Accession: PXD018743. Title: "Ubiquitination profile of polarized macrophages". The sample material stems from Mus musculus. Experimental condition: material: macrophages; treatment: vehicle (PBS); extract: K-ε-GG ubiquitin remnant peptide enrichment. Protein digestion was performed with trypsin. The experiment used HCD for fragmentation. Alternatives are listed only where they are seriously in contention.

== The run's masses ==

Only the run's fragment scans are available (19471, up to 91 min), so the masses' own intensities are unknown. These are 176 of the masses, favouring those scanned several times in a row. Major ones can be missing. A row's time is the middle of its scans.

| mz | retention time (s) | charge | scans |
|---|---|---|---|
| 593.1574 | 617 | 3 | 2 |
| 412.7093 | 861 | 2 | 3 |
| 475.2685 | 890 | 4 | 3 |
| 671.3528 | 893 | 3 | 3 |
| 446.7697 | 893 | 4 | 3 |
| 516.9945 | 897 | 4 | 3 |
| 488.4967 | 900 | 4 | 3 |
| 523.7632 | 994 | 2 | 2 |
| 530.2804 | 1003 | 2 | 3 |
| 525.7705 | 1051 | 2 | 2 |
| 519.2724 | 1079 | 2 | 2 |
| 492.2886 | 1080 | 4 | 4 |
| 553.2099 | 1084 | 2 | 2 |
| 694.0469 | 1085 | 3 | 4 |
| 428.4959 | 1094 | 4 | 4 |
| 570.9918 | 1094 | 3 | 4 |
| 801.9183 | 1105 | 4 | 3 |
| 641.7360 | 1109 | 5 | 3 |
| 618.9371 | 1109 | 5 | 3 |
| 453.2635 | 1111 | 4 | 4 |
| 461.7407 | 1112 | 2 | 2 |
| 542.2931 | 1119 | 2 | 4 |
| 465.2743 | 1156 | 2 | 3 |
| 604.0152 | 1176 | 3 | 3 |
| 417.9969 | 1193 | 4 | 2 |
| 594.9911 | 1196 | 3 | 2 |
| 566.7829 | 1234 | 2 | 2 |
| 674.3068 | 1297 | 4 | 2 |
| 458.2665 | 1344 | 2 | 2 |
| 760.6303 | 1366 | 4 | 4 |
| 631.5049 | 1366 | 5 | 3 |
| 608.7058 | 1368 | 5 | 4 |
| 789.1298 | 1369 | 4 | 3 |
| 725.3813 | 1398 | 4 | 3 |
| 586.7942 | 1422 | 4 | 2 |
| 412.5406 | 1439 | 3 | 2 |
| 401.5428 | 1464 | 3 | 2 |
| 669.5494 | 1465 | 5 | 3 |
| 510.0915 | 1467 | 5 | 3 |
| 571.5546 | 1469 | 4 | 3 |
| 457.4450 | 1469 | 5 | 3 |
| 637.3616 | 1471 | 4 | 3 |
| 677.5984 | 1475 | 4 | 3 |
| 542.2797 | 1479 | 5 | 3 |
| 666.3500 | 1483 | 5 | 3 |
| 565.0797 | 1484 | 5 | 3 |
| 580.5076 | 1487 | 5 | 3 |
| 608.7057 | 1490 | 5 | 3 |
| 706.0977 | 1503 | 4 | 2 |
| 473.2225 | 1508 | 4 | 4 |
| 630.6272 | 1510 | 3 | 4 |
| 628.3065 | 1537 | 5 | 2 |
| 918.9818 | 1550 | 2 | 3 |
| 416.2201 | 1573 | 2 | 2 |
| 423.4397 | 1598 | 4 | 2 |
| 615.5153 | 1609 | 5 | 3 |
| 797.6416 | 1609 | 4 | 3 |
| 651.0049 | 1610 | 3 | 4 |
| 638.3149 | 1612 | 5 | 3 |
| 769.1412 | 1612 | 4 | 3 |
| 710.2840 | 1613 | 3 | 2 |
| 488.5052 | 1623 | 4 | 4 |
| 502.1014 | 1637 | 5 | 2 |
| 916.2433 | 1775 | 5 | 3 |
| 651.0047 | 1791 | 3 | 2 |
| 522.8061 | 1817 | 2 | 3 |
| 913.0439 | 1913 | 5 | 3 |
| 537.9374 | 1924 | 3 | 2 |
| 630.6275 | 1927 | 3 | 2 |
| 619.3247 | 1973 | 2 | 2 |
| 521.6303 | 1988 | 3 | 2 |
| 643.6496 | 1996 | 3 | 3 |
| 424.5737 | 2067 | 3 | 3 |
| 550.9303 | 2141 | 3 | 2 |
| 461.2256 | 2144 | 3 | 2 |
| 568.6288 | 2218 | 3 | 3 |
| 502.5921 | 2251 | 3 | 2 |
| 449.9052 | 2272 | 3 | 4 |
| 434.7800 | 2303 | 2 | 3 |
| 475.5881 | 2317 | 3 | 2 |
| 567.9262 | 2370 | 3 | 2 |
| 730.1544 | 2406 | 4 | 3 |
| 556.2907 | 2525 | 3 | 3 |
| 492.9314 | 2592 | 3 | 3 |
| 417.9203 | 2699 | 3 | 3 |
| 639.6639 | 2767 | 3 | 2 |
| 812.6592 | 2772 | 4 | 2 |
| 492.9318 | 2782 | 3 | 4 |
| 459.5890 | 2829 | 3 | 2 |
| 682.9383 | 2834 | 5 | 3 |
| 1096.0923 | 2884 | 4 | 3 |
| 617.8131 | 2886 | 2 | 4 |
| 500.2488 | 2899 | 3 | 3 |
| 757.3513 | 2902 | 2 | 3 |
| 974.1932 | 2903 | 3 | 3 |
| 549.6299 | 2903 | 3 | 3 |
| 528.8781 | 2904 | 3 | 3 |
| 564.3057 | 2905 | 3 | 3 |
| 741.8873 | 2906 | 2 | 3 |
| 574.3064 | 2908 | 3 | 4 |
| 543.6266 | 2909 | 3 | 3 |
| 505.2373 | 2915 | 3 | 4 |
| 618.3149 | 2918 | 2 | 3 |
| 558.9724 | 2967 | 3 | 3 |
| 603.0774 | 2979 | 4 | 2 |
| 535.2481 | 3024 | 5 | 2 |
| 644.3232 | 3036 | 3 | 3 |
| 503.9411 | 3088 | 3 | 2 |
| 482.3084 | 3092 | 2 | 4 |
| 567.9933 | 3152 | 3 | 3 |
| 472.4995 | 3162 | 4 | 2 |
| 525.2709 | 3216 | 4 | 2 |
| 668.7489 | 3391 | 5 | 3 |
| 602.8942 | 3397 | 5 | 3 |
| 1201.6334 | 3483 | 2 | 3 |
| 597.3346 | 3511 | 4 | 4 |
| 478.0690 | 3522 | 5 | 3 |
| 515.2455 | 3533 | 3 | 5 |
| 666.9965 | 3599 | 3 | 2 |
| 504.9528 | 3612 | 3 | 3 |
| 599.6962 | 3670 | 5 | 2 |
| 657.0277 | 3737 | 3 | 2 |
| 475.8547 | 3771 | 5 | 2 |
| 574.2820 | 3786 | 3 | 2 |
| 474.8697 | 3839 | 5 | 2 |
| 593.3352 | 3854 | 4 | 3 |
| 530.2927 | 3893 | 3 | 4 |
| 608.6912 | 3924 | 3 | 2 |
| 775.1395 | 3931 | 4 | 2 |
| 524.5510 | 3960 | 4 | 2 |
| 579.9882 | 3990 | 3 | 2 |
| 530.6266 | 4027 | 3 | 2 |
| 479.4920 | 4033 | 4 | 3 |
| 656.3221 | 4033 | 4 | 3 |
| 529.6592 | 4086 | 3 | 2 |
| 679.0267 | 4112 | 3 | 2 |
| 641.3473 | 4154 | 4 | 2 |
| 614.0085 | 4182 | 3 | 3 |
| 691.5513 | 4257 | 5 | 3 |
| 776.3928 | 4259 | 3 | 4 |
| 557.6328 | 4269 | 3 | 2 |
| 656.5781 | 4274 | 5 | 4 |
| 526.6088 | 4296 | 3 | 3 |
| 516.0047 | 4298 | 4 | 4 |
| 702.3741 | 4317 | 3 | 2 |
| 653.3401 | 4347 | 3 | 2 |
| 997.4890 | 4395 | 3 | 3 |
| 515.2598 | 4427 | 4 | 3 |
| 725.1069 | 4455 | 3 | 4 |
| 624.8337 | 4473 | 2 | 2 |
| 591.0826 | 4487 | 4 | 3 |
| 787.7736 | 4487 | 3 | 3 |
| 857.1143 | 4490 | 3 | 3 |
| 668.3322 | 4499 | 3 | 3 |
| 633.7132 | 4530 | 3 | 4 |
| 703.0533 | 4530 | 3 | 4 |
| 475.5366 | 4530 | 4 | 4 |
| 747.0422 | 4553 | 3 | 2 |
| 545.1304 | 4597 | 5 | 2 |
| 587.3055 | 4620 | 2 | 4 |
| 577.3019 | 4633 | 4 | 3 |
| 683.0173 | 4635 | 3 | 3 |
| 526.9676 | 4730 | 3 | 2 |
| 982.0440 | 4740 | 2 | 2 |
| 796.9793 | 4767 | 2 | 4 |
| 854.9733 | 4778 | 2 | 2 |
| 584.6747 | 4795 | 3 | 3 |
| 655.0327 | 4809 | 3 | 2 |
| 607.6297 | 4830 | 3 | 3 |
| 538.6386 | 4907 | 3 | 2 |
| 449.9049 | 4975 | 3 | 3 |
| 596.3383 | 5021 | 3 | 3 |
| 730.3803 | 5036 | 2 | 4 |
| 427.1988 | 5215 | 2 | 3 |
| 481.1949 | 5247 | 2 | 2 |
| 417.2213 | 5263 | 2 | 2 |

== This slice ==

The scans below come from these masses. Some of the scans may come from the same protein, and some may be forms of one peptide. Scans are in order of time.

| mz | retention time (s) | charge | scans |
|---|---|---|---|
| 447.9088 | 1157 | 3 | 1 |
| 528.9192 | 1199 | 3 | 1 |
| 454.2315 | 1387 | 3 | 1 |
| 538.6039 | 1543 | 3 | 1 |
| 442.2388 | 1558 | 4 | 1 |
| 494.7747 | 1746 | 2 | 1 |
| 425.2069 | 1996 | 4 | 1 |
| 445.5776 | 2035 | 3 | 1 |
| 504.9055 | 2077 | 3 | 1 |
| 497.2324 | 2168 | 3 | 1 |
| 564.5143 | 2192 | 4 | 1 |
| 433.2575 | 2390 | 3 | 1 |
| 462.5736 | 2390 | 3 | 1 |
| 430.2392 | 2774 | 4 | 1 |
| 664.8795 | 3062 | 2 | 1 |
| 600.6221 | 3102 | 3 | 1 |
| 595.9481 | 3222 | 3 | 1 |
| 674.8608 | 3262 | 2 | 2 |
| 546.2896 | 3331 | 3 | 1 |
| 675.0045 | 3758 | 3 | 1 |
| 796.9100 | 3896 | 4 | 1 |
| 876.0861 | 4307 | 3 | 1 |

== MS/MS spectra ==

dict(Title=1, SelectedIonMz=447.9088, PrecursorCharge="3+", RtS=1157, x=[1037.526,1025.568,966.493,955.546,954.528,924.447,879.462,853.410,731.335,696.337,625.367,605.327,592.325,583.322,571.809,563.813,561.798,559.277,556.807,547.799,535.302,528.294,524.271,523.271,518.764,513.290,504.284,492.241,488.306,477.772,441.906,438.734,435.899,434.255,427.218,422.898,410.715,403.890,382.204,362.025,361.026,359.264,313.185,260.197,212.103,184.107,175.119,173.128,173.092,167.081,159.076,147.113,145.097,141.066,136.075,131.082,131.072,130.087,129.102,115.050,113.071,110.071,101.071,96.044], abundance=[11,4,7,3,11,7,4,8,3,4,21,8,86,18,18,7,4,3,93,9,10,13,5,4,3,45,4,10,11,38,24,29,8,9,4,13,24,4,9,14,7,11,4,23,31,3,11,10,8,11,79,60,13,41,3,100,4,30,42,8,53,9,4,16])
Marked peaks: a2 at 131.082, b2-H2O at 141.066, b2 at 159.076, y1 at 175.119, b3-H2O at 212.103, precursor-H2O³⁺ at 441.906, y7²⁺ at 477.772, y8-H2O²⁺ at 504.284, y8²⁺ at 513.290, y9-H2O²⁺ at 547.799, y9²⁺ at 556.807, y10-H2O²⁺ at 583.322, y10²⁺ at 592.325, y7 at 954.528, y8 at 1025.568
Suggested sequence: ASASAWPSRRPR
Probability correct: 90%
Other candidates: none in contention
Protein: Uncharacterized protein (1700038P13Rik, Q8C685)

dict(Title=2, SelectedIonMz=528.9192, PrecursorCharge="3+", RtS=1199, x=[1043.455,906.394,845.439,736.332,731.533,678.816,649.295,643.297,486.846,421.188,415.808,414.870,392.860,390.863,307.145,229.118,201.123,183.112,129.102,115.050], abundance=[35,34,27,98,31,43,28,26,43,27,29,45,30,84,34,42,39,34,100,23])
Marked peaks: y1-H2O at 129.102, a2 at 201.123, b2 at 229.118, y2 at 307.145, y3 at 421.188, y9²⁺ at 643.297, y5 at 649.295, y10²⁺ at 678.816, y11²⁺ at 736.332, y7 at 906.394, y8 at 1043.455
Suggested sequence: LDAK[GG]HEQVENC[Carbamidomethyl]K
Probability correct: 99%
Other candidates: none in contention
Protein: DNA polymerase alpha subunit B (Pola2, P33611)

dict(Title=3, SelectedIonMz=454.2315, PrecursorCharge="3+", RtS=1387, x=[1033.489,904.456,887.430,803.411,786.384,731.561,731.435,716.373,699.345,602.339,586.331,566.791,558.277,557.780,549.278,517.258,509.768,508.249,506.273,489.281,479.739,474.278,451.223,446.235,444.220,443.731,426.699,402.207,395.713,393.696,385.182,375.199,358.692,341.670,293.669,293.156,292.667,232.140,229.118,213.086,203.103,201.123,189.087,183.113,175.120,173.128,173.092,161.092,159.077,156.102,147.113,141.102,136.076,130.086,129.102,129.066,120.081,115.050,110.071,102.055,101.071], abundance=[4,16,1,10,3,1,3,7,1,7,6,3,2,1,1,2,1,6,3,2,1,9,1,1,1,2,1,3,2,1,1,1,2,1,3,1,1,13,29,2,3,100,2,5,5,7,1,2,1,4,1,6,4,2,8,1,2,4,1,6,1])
Marked peaks: immonium Q at 101.071, immonium E at 102.055, int(TS-CO) at 161.092, y1 at 175.120, int(TS) at 189.087, a2 at 201.123, b2 at 229.118, y2 at 232.140, y4-NH3²⁺ at 293.156, y5²⁺ at 358.692, y6-NH3²⁺ at 393.696, y6²⁺ at 402.207, y7-H2O²⁺ at 443.731, y7-NH3²⁺ at 444.220, y3 at 474.278, y8-H2O²⁺ at 508.249, y8²⁺ at 517.258, y9-H2O²⁺ at 557.780, b5 at 558.277, y9²⁺ at 566.791, y4 at 602.339, y5-NH3 at 699.345, y5 at 716.373, y6-NH3 at 786.384, y6 at 803.411, y7-NH3 at 887.430, y7 at 904.456, y8 at 1033.489
Suggested sequence: DIVETSNQK[GG]GR
Probability correct: 99%
Other candidates: none in contention
Protein: Cap-specific mRNA (nucleoside-2'-O-)-methyltransferase 1 (Cmtr1, Q9DBC3)

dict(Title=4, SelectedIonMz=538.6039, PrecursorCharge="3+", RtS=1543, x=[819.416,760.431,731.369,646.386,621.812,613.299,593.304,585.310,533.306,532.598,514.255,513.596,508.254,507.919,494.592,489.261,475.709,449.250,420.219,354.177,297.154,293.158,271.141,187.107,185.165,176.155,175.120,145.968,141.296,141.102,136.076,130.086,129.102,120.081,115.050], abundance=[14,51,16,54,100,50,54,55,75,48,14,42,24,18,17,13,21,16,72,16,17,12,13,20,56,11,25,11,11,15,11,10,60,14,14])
Marked peaks: y1 at 175.120, b2-H2O at 354.177, y4 at 420.219, y8²⁺ at 449.250, b8-H2O²⁺ at 475.709, precursor-H2O³⁺ at 532.598, y5 at 533.306, y11²⁺ at 593.304, y12-NH3²⁺ at 613.299, y12²⁺ at 621.812, y6 at 646.386, y7 at 760.431
Suggested sequence: EK[GG]GSSNHNLLSASR
Probability correct: 99%
Other candidates: none in contention
Protein: Conserved oligomeric Golgi complex subunit 7 (Cog7, Q3UM29)

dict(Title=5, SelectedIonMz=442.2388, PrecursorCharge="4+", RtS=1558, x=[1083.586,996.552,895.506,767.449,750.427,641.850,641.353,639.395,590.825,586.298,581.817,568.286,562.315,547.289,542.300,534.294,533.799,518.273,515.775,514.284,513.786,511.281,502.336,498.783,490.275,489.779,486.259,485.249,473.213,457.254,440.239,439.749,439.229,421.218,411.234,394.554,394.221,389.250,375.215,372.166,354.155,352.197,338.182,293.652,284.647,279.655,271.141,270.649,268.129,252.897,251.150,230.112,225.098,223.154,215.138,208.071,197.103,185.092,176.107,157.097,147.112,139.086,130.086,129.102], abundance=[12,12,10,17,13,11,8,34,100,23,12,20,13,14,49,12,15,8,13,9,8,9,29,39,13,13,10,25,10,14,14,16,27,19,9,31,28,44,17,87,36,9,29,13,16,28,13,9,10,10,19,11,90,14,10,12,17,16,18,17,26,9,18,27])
Marked peaks: y1-H2O at 129.102, y1-NH3 at 130.086, y1 at 147.112, int(PS-CO) at 157.097, int(PS) at 185.092, int(SH-CO) at 197.103, int(IT) at 215.138, int(HI-CO) at 223.154, int(SH) at 225.098, int(TQ) at 230.112, int(HI) at 251.150, b5-H2O²⁺ at 284.647, b5²⁺ at 293.652, int(SHI) at 338.182, int(HIT) at 352.197, b3-H2O at 354.155, b3 at 372.166, y2 at 389.250, y9³⁺ at 394.221, y9³⁺ isotope at 394.554, int(SHIT) at 439.229, y6-NH3²⁺ at 439.749, a4 at 457.254, b4 at 485.249, y7-H2O²⁺ at 489.779, y7-NH3²⁺ at 490.275, y7²⁺ at 498.783, y3 at 502.336, y12³⁺ at 511.281, y8²⁺ at 542.300, b5-H2O at 568.286, y9-H2O²⁺ at 581.817, b5 at 586.298, y9²⁺ at 590.825, y4 at 639.395, y10²⁺ at 641.353, y10²⁺ isotope at 641.850, y5-NH3 at 750.427, y5 at 767.449, y6 at 895.506, y7 at 996.552, y8 at 1083.586
Suggested sequence: FSHITPSTQQHLK[GG]K
Probability correct: 99%
Other candidates: none in contention
Protein: Bax inhibitor 1 (Tmbim6, Q9D2C7)

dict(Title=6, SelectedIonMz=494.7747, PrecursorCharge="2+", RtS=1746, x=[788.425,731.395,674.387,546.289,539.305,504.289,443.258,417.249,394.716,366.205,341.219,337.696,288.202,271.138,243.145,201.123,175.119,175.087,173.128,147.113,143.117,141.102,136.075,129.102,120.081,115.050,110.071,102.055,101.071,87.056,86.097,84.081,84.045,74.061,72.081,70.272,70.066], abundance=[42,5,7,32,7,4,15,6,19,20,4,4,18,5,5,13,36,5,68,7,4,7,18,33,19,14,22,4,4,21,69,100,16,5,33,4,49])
Marked peaks: immonium E-H2O at 84.045, immonium L/I at 86.097, immonium E at 102.055, a2 at 173.128, y1 at 175.119, b2 at 201.123, y2 at 288.202, y5²⁺ at 394.716, y3 at 417.249, b3 at 443.258, y4 at 546.289, y5 at 788.425
Suggested sequence: SLK[GG]EEIR
Probability correct: 99%
Other candidates: none in contention
Protein: Ganglioside-induced differentiation-associated protein 2 (Gdap2, Q9DBL2)

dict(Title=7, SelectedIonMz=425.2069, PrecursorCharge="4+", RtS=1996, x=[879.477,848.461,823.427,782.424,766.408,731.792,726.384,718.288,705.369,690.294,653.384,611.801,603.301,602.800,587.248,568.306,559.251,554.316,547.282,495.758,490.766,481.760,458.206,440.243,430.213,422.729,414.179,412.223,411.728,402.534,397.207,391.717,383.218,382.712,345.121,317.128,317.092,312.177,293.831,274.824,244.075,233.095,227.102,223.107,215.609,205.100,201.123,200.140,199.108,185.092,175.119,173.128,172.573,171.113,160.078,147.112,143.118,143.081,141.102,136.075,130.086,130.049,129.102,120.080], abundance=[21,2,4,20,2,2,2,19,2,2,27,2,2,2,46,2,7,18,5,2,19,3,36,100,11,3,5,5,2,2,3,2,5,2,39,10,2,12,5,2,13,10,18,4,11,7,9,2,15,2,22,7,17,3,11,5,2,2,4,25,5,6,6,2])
Marked peaks: none
Suggested sequence: unidentified

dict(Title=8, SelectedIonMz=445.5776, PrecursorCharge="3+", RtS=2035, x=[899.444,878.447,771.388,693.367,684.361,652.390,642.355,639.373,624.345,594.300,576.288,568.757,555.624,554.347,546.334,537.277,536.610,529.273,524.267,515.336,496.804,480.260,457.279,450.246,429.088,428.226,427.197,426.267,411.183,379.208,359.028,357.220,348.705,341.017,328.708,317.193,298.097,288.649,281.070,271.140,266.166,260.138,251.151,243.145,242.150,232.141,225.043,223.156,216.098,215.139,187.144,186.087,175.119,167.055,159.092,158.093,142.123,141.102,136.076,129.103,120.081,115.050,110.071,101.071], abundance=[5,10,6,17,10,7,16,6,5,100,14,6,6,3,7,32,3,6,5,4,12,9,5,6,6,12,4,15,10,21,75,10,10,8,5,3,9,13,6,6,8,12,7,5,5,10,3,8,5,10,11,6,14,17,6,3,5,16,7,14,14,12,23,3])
Marked peaks: immonium Q at 101.071, int(GG) at 115.050, immonium F at 120.081, y1-NH3 at 158.093, y1 at 175.119, int(GQ) at 186.087, a2 at 187.144, b2 at 215.139, int(GGT) at 216.098, y2 at 232.141, y5-H2O²⁺ at 260.138, y6-H2O²⁺ at 288.649, y3 at 379.208, int(K[GG]GQ) at 428.226, b3 at 457.279, y4 at 480.260, int(TK[GG]GQ) at 529.273, y5 at 537.277, y6-H2O at 576.288, y6 at 594.300, b5-H2O at 624.345, b5 at 642.355, y7 at 693.367, y9 at 878.447
Suggested sequence: LTK[GG]GQVGGTFGR
Probability correct: 99%
Other candidates: none in contention
Protein: DNA polymerase alpha subunit B (Pola2, P33611)

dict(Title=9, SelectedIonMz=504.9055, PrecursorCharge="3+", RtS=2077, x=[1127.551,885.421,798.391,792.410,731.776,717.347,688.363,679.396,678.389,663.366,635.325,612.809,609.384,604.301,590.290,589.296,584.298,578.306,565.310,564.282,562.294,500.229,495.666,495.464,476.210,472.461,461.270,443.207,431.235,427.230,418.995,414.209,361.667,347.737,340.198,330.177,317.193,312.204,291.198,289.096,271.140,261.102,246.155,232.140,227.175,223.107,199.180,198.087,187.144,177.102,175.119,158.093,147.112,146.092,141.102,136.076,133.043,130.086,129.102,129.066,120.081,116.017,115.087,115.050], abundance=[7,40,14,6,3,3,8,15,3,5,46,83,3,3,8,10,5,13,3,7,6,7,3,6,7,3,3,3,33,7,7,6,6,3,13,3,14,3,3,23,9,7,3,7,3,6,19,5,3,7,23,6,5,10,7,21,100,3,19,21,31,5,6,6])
Marked peaks: immonium F at 120.081, b2 at 129.066, immonium C(cam) at 133.043, immonium Y at 136.076, y1-NH3 at 158.093, y1 at 175.119, y2 at 246.155, a3 at 261.102, b3 at 289.096, int(PK[GG]-CO) at 312.204, y3 at 317.193, int(K[GG]S) at 330.177, int(PK[GG]) at 340.198, y4-NH3 at 414.209, int(PK[GG]S) at 427.230, y4 at 431.235, int(C[Carbamidomethyl]PK[GG]) at 500.229, y9²⁺ at 564.282, y5 at 578.306, int(PK[GG]SY) at 590.290, y10-NH3²⁺ at 604.301, y10²⁺ at 612.809, y6 at 635.325, y7 at 798.391, y8 at 885.421, y9 at 1127.551
Suggested sequence: GAC[Carbamidomethyl]PK[GG]SYGFNAAR
Probability correct: 99%
Other candidates: none in contention
Protein: DNA mismatch repair protein Msh6 (Msh6, P54276)

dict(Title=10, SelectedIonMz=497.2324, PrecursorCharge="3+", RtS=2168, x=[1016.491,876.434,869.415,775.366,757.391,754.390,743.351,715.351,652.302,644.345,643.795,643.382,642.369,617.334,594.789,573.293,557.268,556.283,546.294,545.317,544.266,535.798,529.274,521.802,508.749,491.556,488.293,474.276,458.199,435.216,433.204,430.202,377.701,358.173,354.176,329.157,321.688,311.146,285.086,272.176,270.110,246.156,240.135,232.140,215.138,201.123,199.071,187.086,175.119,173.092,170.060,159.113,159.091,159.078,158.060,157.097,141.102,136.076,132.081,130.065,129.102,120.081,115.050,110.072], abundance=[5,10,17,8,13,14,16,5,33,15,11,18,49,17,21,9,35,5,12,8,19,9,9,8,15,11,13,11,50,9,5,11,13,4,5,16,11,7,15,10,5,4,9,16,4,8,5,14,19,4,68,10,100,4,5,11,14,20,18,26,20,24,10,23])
Marked peaks: immonium H at 110.072, immonium F at 120.081, immonium W at 159.091, y1 at 175.119, y2 at 246.156, y5²⁺ at 377.701, y6²⁺ at 435.216, y3 at 488.293, precursor-NH3³⁺ at 491.556, y7²⁺ at 508.749, y8²⁺ at 544.266, y9²⁺ at 594.789, y4 at 617.334, y10-NH3²⁺ at 643.795, y10²⁺ at 652.302, y5 at 754.390, y6 at 869.415, y7 at 1016.491
Suggested sequence: WDTAFDHEK[GG]AR
Probability correct: 99%
Other candidates: none in contention
Protein: DNA mismatch repair protein Msh6 (Msh6, P54276)

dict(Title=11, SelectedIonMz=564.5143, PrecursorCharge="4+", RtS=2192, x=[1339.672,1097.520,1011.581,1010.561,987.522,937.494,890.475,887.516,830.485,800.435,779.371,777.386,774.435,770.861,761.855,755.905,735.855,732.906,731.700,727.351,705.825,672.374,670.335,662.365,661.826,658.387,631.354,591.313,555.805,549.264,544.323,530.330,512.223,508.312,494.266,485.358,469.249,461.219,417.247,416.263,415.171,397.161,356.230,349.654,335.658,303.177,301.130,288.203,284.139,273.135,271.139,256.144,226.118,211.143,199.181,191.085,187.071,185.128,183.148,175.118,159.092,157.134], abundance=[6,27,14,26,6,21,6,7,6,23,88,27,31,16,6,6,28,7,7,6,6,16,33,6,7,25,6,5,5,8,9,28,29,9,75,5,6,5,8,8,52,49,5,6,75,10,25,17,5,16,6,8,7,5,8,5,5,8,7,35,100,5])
Marked peaks: immonium W at 159.092, y1 at 175.118, int(PW-CO) at 256.144, a2 at 273.135, int(PW) at 284.139, b2 at 301.130, y2 at 303.177, b5²⁺ at 349.654, b3-H2O at 397.161, b3 at 415.171, y3 at 416.263, int(SMK[GG]) at 461.219, y7²⁺ at 469.249, b4 at 512.223, y4 at 544.323, y8²⁺ at 549.264, y9-NH3²⁺ at 661.826, y9²⁺ at 670.335, y5 at 672.374, y10²⁺ at 735.855, y11-NH3²⁺ at 770.861, y11²⁺ at 779.371, y6 at 800.435, y7 at 937.494, y8 at 1097.520, y9 at 1339.672
Suggested sequence: HYNPWSMK[GG]C[Carbamidomethyl]HQQQLQR
Probability correct: 99%
Other candidates: none in contention
Protein: Inositol hexakisphosphate kinase 2 (Ip6k2, Q80V72)

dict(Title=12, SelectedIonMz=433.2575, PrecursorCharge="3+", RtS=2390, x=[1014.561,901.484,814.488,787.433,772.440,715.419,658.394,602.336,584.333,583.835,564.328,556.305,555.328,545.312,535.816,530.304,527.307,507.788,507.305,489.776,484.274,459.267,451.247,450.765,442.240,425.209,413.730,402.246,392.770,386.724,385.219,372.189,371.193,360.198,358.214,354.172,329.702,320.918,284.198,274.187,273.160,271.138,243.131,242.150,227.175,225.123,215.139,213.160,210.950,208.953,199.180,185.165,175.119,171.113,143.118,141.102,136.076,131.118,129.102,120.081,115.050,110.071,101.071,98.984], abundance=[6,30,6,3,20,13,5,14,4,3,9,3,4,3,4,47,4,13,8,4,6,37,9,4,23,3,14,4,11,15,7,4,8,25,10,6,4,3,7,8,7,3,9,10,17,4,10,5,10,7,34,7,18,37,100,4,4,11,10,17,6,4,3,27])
Marked peaks: immonium Q at 101.071, a2 at 143.118, b2 at 171.113, y1 at 175.119, int(VL-CO) at 185.165, int(LL-CO) at 199.180, int(VL) at 213.160, int(LE-CO) at 215.139, int(LE-H2O) at 225.123, int(LL) at 227.175, int(LE) at 243.131, y2 at 274.187, b3 at 284.198, int(EK[GG]) at 372.189, y3-NH3 at 385.219, y6²⁺ at 386.724, y3 at 402.246, y4-NH3 at 442.240, y7²⁺ at 451.247, y4 at 459.267, y8²⁺ at 507.788, y5 at 530.304, y9-H2O²⁺ at 555.328, int(LEK[GG]A) at 556.305, y9²⁺ at 564.328, y6 at 772.440, y7 at 901.484, y8 at 1014.561
Suggested sequence: AVLLEK[GG]AGQVR
Probability correct: 99%
Other candidates: none in contention
Protein: Tumor protein p53-inducible nuclear protein 2 (Tp53inp2, Q8CFU8)

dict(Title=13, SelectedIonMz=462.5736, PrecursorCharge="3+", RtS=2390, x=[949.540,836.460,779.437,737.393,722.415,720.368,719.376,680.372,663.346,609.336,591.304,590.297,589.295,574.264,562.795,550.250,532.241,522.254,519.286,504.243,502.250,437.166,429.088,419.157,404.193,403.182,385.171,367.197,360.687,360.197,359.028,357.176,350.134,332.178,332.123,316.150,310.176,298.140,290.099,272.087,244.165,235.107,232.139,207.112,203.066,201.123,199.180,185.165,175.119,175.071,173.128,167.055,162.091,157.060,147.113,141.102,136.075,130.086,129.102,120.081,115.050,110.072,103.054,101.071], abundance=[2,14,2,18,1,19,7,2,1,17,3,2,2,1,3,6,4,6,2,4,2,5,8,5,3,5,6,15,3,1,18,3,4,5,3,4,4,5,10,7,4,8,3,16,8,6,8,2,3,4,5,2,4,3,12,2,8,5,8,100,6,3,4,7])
Marked peaks: immonium Q at 101.071, immonium F at 120.081, y1-H2O at 129.102, y1-NH3 at 130.086, immonium Y at 136.075, y1 at 147.113, int(SL-CO) at 173.128, int(SD-CO) at 175.071, int(SL) at 201.123, int(SD) at 203.066, a2 at 207.112, b2 at 235.107, int(SDS-H2O) at 272.087, int(SDS) at 290.099, int(DSL-H2O) at 298.140, y2 at 310.176, int(DSL) at 316.150, b3-H2O at 332.123, b3 at 350.134, y5-NH3²⁺ at 360.687, y3 at 367.197, int(SDSL) at 403.182, b4-H2O at 419.157, b4 at 437.166, a5 at 522.254, b5-H2O at 532.241, b5 at 550.250, y4 at 609.336, y5-NH3 at 720.368, y5 at 737.393, y6 at 836.460, y7 at 949.540
Suggested sequence: FSDSLVQK[GG]GYK
Probability correct: 99%
Other candidates: none in contention
Protein: DNA mismatch repair protein Msh6 (Msh6, P54276)

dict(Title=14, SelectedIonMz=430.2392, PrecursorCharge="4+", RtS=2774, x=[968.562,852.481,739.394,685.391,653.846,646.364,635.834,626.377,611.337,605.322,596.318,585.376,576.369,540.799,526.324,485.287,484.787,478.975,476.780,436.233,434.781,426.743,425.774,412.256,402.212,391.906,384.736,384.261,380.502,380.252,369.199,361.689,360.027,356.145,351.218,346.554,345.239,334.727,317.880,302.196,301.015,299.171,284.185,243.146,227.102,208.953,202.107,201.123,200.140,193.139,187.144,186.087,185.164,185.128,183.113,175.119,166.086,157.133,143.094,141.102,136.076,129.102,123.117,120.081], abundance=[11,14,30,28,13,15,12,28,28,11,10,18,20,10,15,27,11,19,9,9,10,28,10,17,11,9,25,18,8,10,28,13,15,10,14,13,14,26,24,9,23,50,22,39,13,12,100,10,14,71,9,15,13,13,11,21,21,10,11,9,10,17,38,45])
Marked peaks: a2 at 157.133, y1 at 175.119, b2 at 185.128, b3 at 299.171, int(PEE) at 356.145, y5-NH3²⁺ at 361.689, y3 at 369.199, a4 at 384.261, b4 at 412.256, y6²⁺ at 426.743, y10³⁺ at 436.233, y8²⁺ at 540.799, y9-H2O²⁺ at 596.318, y9²⁺ at 605.322, y4 at 611.337, y10²⁺ at 653.846, y5 at 739.394, y6 at 852.481
Suggested sequence: LANLPEEVIQK[GG]GHR
Probability correct: 99%
Other candidates: none in contention
Protein: DNA mismatch repair protein Msh6 (Msh6, P54276)

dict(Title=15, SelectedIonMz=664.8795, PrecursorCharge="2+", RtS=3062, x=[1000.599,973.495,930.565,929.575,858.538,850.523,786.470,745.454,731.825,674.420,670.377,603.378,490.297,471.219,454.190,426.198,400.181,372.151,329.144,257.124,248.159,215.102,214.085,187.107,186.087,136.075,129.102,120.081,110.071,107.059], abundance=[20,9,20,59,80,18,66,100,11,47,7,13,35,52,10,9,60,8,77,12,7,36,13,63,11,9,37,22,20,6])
Marked peaks: y1-H2O at 129.102, int(NA) at 186.087, a2 at 187.107, b2 at 215.102, y2 at 248.159, int(NAA) at 257.124, b3 at 329.144, b4 at 400.181, b5-NH3 at 454.190, b5 at 471.219, y3 at 490.297, y4 at 603.378, y5 at 674.420, y6 at 745.454, y7 at 858.538, y8 at 929.575
Suggested sequence: DVNAAIAAIK[GG]TK
Probability correct: 99%
Other candidates: none in contention
Protein: Tubulin alpha-4A chain (Tuba4a, P68368)

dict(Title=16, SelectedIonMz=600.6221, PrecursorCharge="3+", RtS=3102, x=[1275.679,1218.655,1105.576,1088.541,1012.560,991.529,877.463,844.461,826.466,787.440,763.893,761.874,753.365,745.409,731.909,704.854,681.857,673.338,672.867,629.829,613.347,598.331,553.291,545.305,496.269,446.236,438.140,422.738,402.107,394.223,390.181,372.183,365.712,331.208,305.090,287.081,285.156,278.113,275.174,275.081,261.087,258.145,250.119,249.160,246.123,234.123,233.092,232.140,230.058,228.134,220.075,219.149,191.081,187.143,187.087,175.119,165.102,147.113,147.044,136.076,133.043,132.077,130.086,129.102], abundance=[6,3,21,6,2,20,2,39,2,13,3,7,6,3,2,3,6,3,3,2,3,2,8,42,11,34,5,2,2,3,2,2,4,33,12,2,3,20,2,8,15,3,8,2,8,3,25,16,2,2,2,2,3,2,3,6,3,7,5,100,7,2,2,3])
Marked peaks: immonium C(cam) at 133.043, immonium Y at 136.076, y1 at 175.119, int(LN) at 228.134, y2 at 232.140, a2 at 250.119, int(SGL) at 258.145, b2-NH3 at 261.087, int(NC[Carbamidomethyl]) at 275.081, b2 at 278.113, int(GLN) at 285.156, int(C[Carbamidomethyl]SG-H2O) at 287.081, int(C[Carbamidomethyl]SG) at 305.090, y3 at 331.208, y6²⁺ at 394.223, y7²⁺ at 422.738, b3 at 438.140, y4 at 446.236, y8²⁺ at 496.269, y5 at 545.305, y9²⁺ at 553.291, y11-NH3²⁺ at 629.829, y12²⁺ at 681.857, y13-NH3²⁺ at 753.365, y13²⁺ at 761.874, y6 at 787.440, y7 at 844.461, y8 at 991.529, y9-NH3 at 1088.541, y9 at 1105.576, y10 at 1218.655, y11 at 1275.679
Suggested sequence: YNC[Carbamidomethyl]SGLNFGK[GG]VDVGR
Probability correct: 99%
Other candidates: none in contention
Protein: Thioredoxin-related transmembrane protein 2 (Tmx2, Q9D710)

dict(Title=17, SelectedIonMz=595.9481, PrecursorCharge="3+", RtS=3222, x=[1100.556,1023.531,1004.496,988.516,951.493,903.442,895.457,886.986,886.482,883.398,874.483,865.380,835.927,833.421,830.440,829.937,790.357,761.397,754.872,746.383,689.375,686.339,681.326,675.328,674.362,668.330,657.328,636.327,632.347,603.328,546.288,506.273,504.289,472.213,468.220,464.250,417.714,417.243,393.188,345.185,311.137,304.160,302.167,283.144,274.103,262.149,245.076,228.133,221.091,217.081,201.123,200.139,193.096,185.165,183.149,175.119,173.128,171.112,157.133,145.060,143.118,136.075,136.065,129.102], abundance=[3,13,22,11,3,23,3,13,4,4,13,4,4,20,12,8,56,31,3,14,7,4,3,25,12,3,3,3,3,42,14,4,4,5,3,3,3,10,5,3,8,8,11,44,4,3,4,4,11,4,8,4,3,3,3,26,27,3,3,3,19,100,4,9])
Marked peaks: immonium Y at 136.075, y1 at 175.119, int(DE-CO) at 217.081, int(DE) at 245.076, a2 at 283.144, y2 at 304.160, b2 at 311.137, y3 at 417.243, int(NDK[GG]) at 472.213, y4 at 546.288, y5-H2O at 657.328, y5 at 675.328, y10²⁺ at 681.326, y6 at 790.357, b6-H2O at 865.380, b6 at 883.398, y7 at 903.442, y8 at 1004.496
Suggested sequence: YFNDK[GG]TIDEELER
Probability correct: 99%
Other candidates: none in contention
Protein: Thioredoxin-related transmembrane protein 2 (Tmx2, Q9D710)

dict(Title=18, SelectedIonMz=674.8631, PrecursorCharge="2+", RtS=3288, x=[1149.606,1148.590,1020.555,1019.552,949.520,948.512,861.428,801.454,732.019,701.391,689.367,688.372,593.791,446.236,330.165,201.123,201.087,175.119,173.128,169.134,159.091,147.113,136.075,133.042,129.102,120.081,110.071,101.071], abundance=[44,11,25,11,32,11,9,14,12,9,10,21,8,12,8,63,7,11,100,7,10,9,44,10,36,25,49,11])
Marked peaks: immonium F at 120.081, a2 at 173.128, y1 at 175.119, int(EA) at 201.087, b2 at 201.123, b3 at 330.165, y4 at 446.236, y5 at 688.372, y6 at 801.454, y7 at 948.512, y8 at 1019.552, y9 at 1148.590
Suggested sequence: TVEAFLK[GG]EAAR
Probability correct: 99%
Other candidates: none in contention
Protein: Translation initiation factor eIF2B subunit beta (Eif2b2, Q99LD9)

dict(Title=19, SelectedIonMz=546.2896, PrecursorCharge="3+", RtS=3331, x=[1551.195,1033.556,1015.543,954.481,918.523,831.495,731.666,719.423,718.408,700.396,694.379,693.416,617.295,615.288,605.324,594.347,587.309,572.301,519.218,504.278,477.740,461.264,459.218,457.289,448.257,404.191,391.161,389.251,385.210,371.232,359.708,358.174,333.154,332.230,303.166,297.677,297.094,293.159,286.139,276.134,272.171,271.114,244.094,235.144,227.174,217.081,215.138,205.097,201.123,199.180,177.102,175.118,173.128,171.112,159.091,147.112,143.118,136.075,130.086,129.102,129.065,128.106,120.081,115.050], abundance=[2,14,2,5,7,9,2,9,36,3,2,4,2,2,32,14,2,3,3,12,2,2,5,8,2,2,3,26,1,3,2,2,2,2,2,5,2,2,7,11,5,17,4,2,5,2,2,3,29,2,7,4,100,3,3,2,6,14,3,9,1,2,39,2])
Marked peaks: immonium F at 120.081, int(AG) at 129.065, y1-H2O at 129.102, y1-NH3 at 130.086, y1 at 147.112, a2 at 173.128, int(GF-CO) at 177.102, int(IL-CO) at 199.180, b2 at 201.123, int(GF) at 205.097, int(LT) at 215.138, int(TD) at 217.081, int(IL) at 227.174, int(QD) at 244.094, int(FQ) at 276.134, y4²⁺ at 303.166, int(GFQ) at 333.154, int(DK[GG]) at 358.174, y5²⁺ at 359.708, y2 at 389.251, int(FQD) at 391.161, int(AGFQ) at 404.191, int(TDK[GG]) at 459.218, y3 at 504.278, y9-H2O²⁺ at 572.301, y4-H2O at 587.309, y4 at 605.324, y5-H2O at 700.396, y5 at 718.408, y6 at 831.495, y7 at 918.523, y8-H2O at 1015.543, y8 at 1033.556
Suggested sequence: SLAGFQDSILTDK[GG]K
Probability correct: 99%
Other candidates: none in contention
Protein: Conserved oligomeric Golgi complex subunit 7 (Cog7, Q3UM29)

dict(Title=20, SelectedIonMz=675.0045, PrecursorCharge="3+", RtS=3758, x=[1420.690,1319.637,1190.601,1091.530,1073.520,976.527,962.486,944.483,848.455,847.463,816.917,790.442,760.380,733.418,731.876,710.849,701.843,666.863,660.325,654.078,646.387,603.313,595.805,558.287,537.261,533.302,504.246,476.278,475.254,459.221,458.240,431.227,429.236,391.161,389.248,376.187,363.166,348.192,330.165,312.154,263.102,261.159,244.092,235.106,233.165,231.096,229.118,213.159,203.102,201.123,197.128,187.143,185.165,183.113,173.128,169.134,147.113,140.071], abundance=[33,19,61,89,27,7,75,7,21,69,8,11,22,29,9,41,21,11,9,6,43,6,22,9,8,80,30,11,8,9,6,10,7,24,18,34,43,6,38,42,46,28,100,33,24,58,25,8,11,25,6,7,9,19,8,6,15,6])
Marked peaks: none
Suggested sequence: unknown

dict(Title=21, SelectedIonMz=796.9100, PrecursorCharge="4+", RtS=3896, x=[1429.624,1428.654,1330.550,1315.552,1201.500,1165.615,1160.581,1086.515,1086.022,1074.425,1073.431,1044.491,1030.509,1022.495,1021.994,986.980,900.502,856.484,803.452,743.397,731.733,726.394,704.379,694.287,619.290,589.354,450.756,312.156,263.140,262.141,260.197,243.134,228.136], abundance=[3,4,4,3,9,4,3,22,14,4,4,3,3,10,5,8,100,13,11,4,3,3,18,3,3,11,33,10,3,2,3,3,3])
Marked peaks: b2 at 228.136, int(LE) at 243.134, y2 at 260.197, int(PVD) at 312.156, y8²⁺ at 450.756, y5 at 589.354, y6 at 704.379, b6 at 743.397, y7 at 803.452, b7 at 856.484, y8 at 900.502, b18²⁺ at 1021.994, b18²⁺ isotope at 1022.495, b19²⁺ at 1086.022, b19²⁺ isotope at 1086.515
Suggested sequence: LNSK[GG]SVILEGDQEHSYGAQIPVDLSELK selected as M+1
Probability correct: 90%
Other candidates: none in contention
Protein: DNA polymerase alpha subunit B (Pola2, P33611)

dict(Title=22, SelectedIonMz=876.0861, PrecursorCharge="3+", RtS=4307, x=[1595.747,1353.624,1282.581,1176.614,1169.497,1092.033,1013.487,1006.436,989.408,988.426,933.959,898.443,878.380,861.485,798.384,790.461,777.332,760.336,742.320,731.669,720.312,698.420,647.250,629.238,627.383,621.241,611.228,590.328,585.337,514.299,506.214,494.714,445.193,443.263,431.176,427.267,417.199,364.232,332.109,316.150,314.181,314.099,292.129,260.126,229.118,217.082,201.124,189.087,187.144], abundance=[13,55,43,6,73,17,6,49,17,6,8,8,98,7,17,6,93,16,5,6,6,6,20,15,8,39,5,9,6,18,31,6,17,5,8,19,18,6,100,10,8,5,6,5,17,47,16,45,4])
Marked peaks: a2 at 189.087, int(LS) at 201.124, b2 at 217.082, int(DL) at 229.118, int(YQ) at 292.129, b3-H2O at 314.099, int(K[GG]A) at 314.181, int(DLS) at 316.150, b3 at 332.109, a4 at 417.199, int(LK[GG]A) at 427.267, y8-NH3²⁺ at 431.176, int(SLK[GG]) at 443.263, b4 at 445.193, y9-H2O²⁺ at 494.714, y4 at 506.214, int(ASLK[GG]) at 514.299, int(K[GG]ALY) at 590.328, y5 at 621.241, b6-H2O at 629.238, b6 at 647.250, y6 at 720.312, b7-H2O at 742.320, b7 at 760.336, y7 at 777.332, y13²⁺ at 798.384, y8 at 878.380, y15²⁺ at 898.443, y16²⁺ at 933.959, y9-H2O at 988.426, y9-NH3 at 989.408, y9 at 1006.436, b10-H2O at 1013.487, y10 at 1169.497, y11 at 1282.581, y12 at 1353.624, y13 at 1595.747
Suggested sequence: SEDLSDIASLK[GG]ALYQTGVDNC[Carbamidomethyl]GR
Probability correct: 99%
Other candidates: none in contention
Protein: Ganglioside-induced differentiation-associated protein 2 (Gdap2, Q9DBL2)

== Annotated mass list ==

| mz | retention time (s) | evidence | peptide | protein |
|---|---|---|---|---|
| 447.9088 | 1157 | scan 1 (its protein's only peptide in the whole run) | ASASAWPSRRPR | Uncharacterized protein (Q8C685) (rests on one peptide) |
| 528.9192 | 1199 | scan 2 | LDAK[GG]HEQVENC[Carbamidomethyl]K | Pola2 |
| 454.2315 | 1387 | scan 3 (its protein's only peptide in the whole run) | DIVETSNQK[GG]GR | Cmtr1 (rests on one peptide) |
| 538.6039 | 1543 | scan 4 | EK[GG]GSSNHNLLSASR | Cog7 |
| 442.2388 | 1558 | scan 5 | FSHITPSTQQHLK[GG]K | Tmbim6 |
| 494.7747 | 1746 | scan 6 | SLK[GG]EEIR | Gdap2 |
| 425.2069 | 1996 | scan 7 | unknown | - |
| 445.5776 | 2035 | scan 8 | LTK[GG]GQVGGTFGR | Pola2 |
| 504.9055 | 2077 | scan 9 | GAC[Carbamidomethyl]PK[GG]SYGFNAAR | Msh6 |
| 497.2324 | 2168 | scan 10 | WDTAFDHEK[GG]AR | Msh6 |
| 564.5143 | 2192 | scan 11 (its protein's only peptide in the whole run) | HYNPWSMK[GG]C[Carbamidomethyl]HQQQLQR | Ip6k2 (rests on one peptide) |
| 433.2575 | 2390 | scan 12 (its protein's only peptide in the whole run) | AVLLEK[GG]AGQVR | Tp53inp2 (rests on one peptide) |
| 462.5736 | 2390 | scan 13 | FSDSLVQK[GG]GYK | Msh6 |
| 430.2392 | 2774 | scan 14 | LANLPEEVIQK[GG]GHR | Msh6 |
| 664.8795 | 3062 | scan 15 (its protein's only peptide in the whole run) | DVNAAIAAIK[GG]TK | Tuba4a (rests on one peptide) |
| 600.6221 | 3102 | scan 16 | YNC[Carbamidomethyl]SGLNFGK[GG]VDVGR | Tmx2 |
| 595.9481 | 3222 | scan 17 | YFNDK[GG]TIDEELER | Tmx2 |
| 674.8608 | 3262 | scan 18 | TVEAFLK[GG]EAAR | Eif2b2 |
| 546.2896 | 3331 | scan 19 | SLAGFQDSILTDK[GG]K | Cog7 |
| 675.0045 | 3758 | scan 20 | unknown | - |
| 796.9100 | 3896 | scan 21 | LNSK[GG]SVILEGDQEHSYGAQIPVDLSELK selected as M+1 | Pola2 |
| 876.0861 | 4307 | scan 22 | SEDLSDIASLK[GG]ALYQTGVDNC[Carbamidomethyl]GR | Gdap2 |

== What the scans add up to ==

- Scans 2, 8 and 21: 3 peptides of DNA polymerase alpha subunit B (Pola2, P33611). These scans cover residues 265-292, 382-393 and 562-573 of its 600 residues.
- Scans 4 and 19: 2 peptides of Conserved oligomeric Golgi complex subunit 7 (Cog7, Q3UM29). These scans cover residues 509-522 and 555-568 of its 770 residues.
- Scans 6 and 22: 2 peptides of Ganglioside-induced differentiation-associated protein 2 (Gdap2, Q9DBL2). These scans cover residues 226-232 and 329-351 of its 498 residues.
- Scans 9, 10, 13 and 14: 4 peptides of DNA mismatch repair protein Msh6 (Msh6, P54276). These scans cover residues 468-478, 909-919 and 1290-1316 of its 1358 residues.
- Scans 16 and 17: 2 peptides of Thioredoxin-related transmembrane protein 2 (Tmx2, Q9D710). These scans cover residues 140-152 and 184-198 of its 295 residues.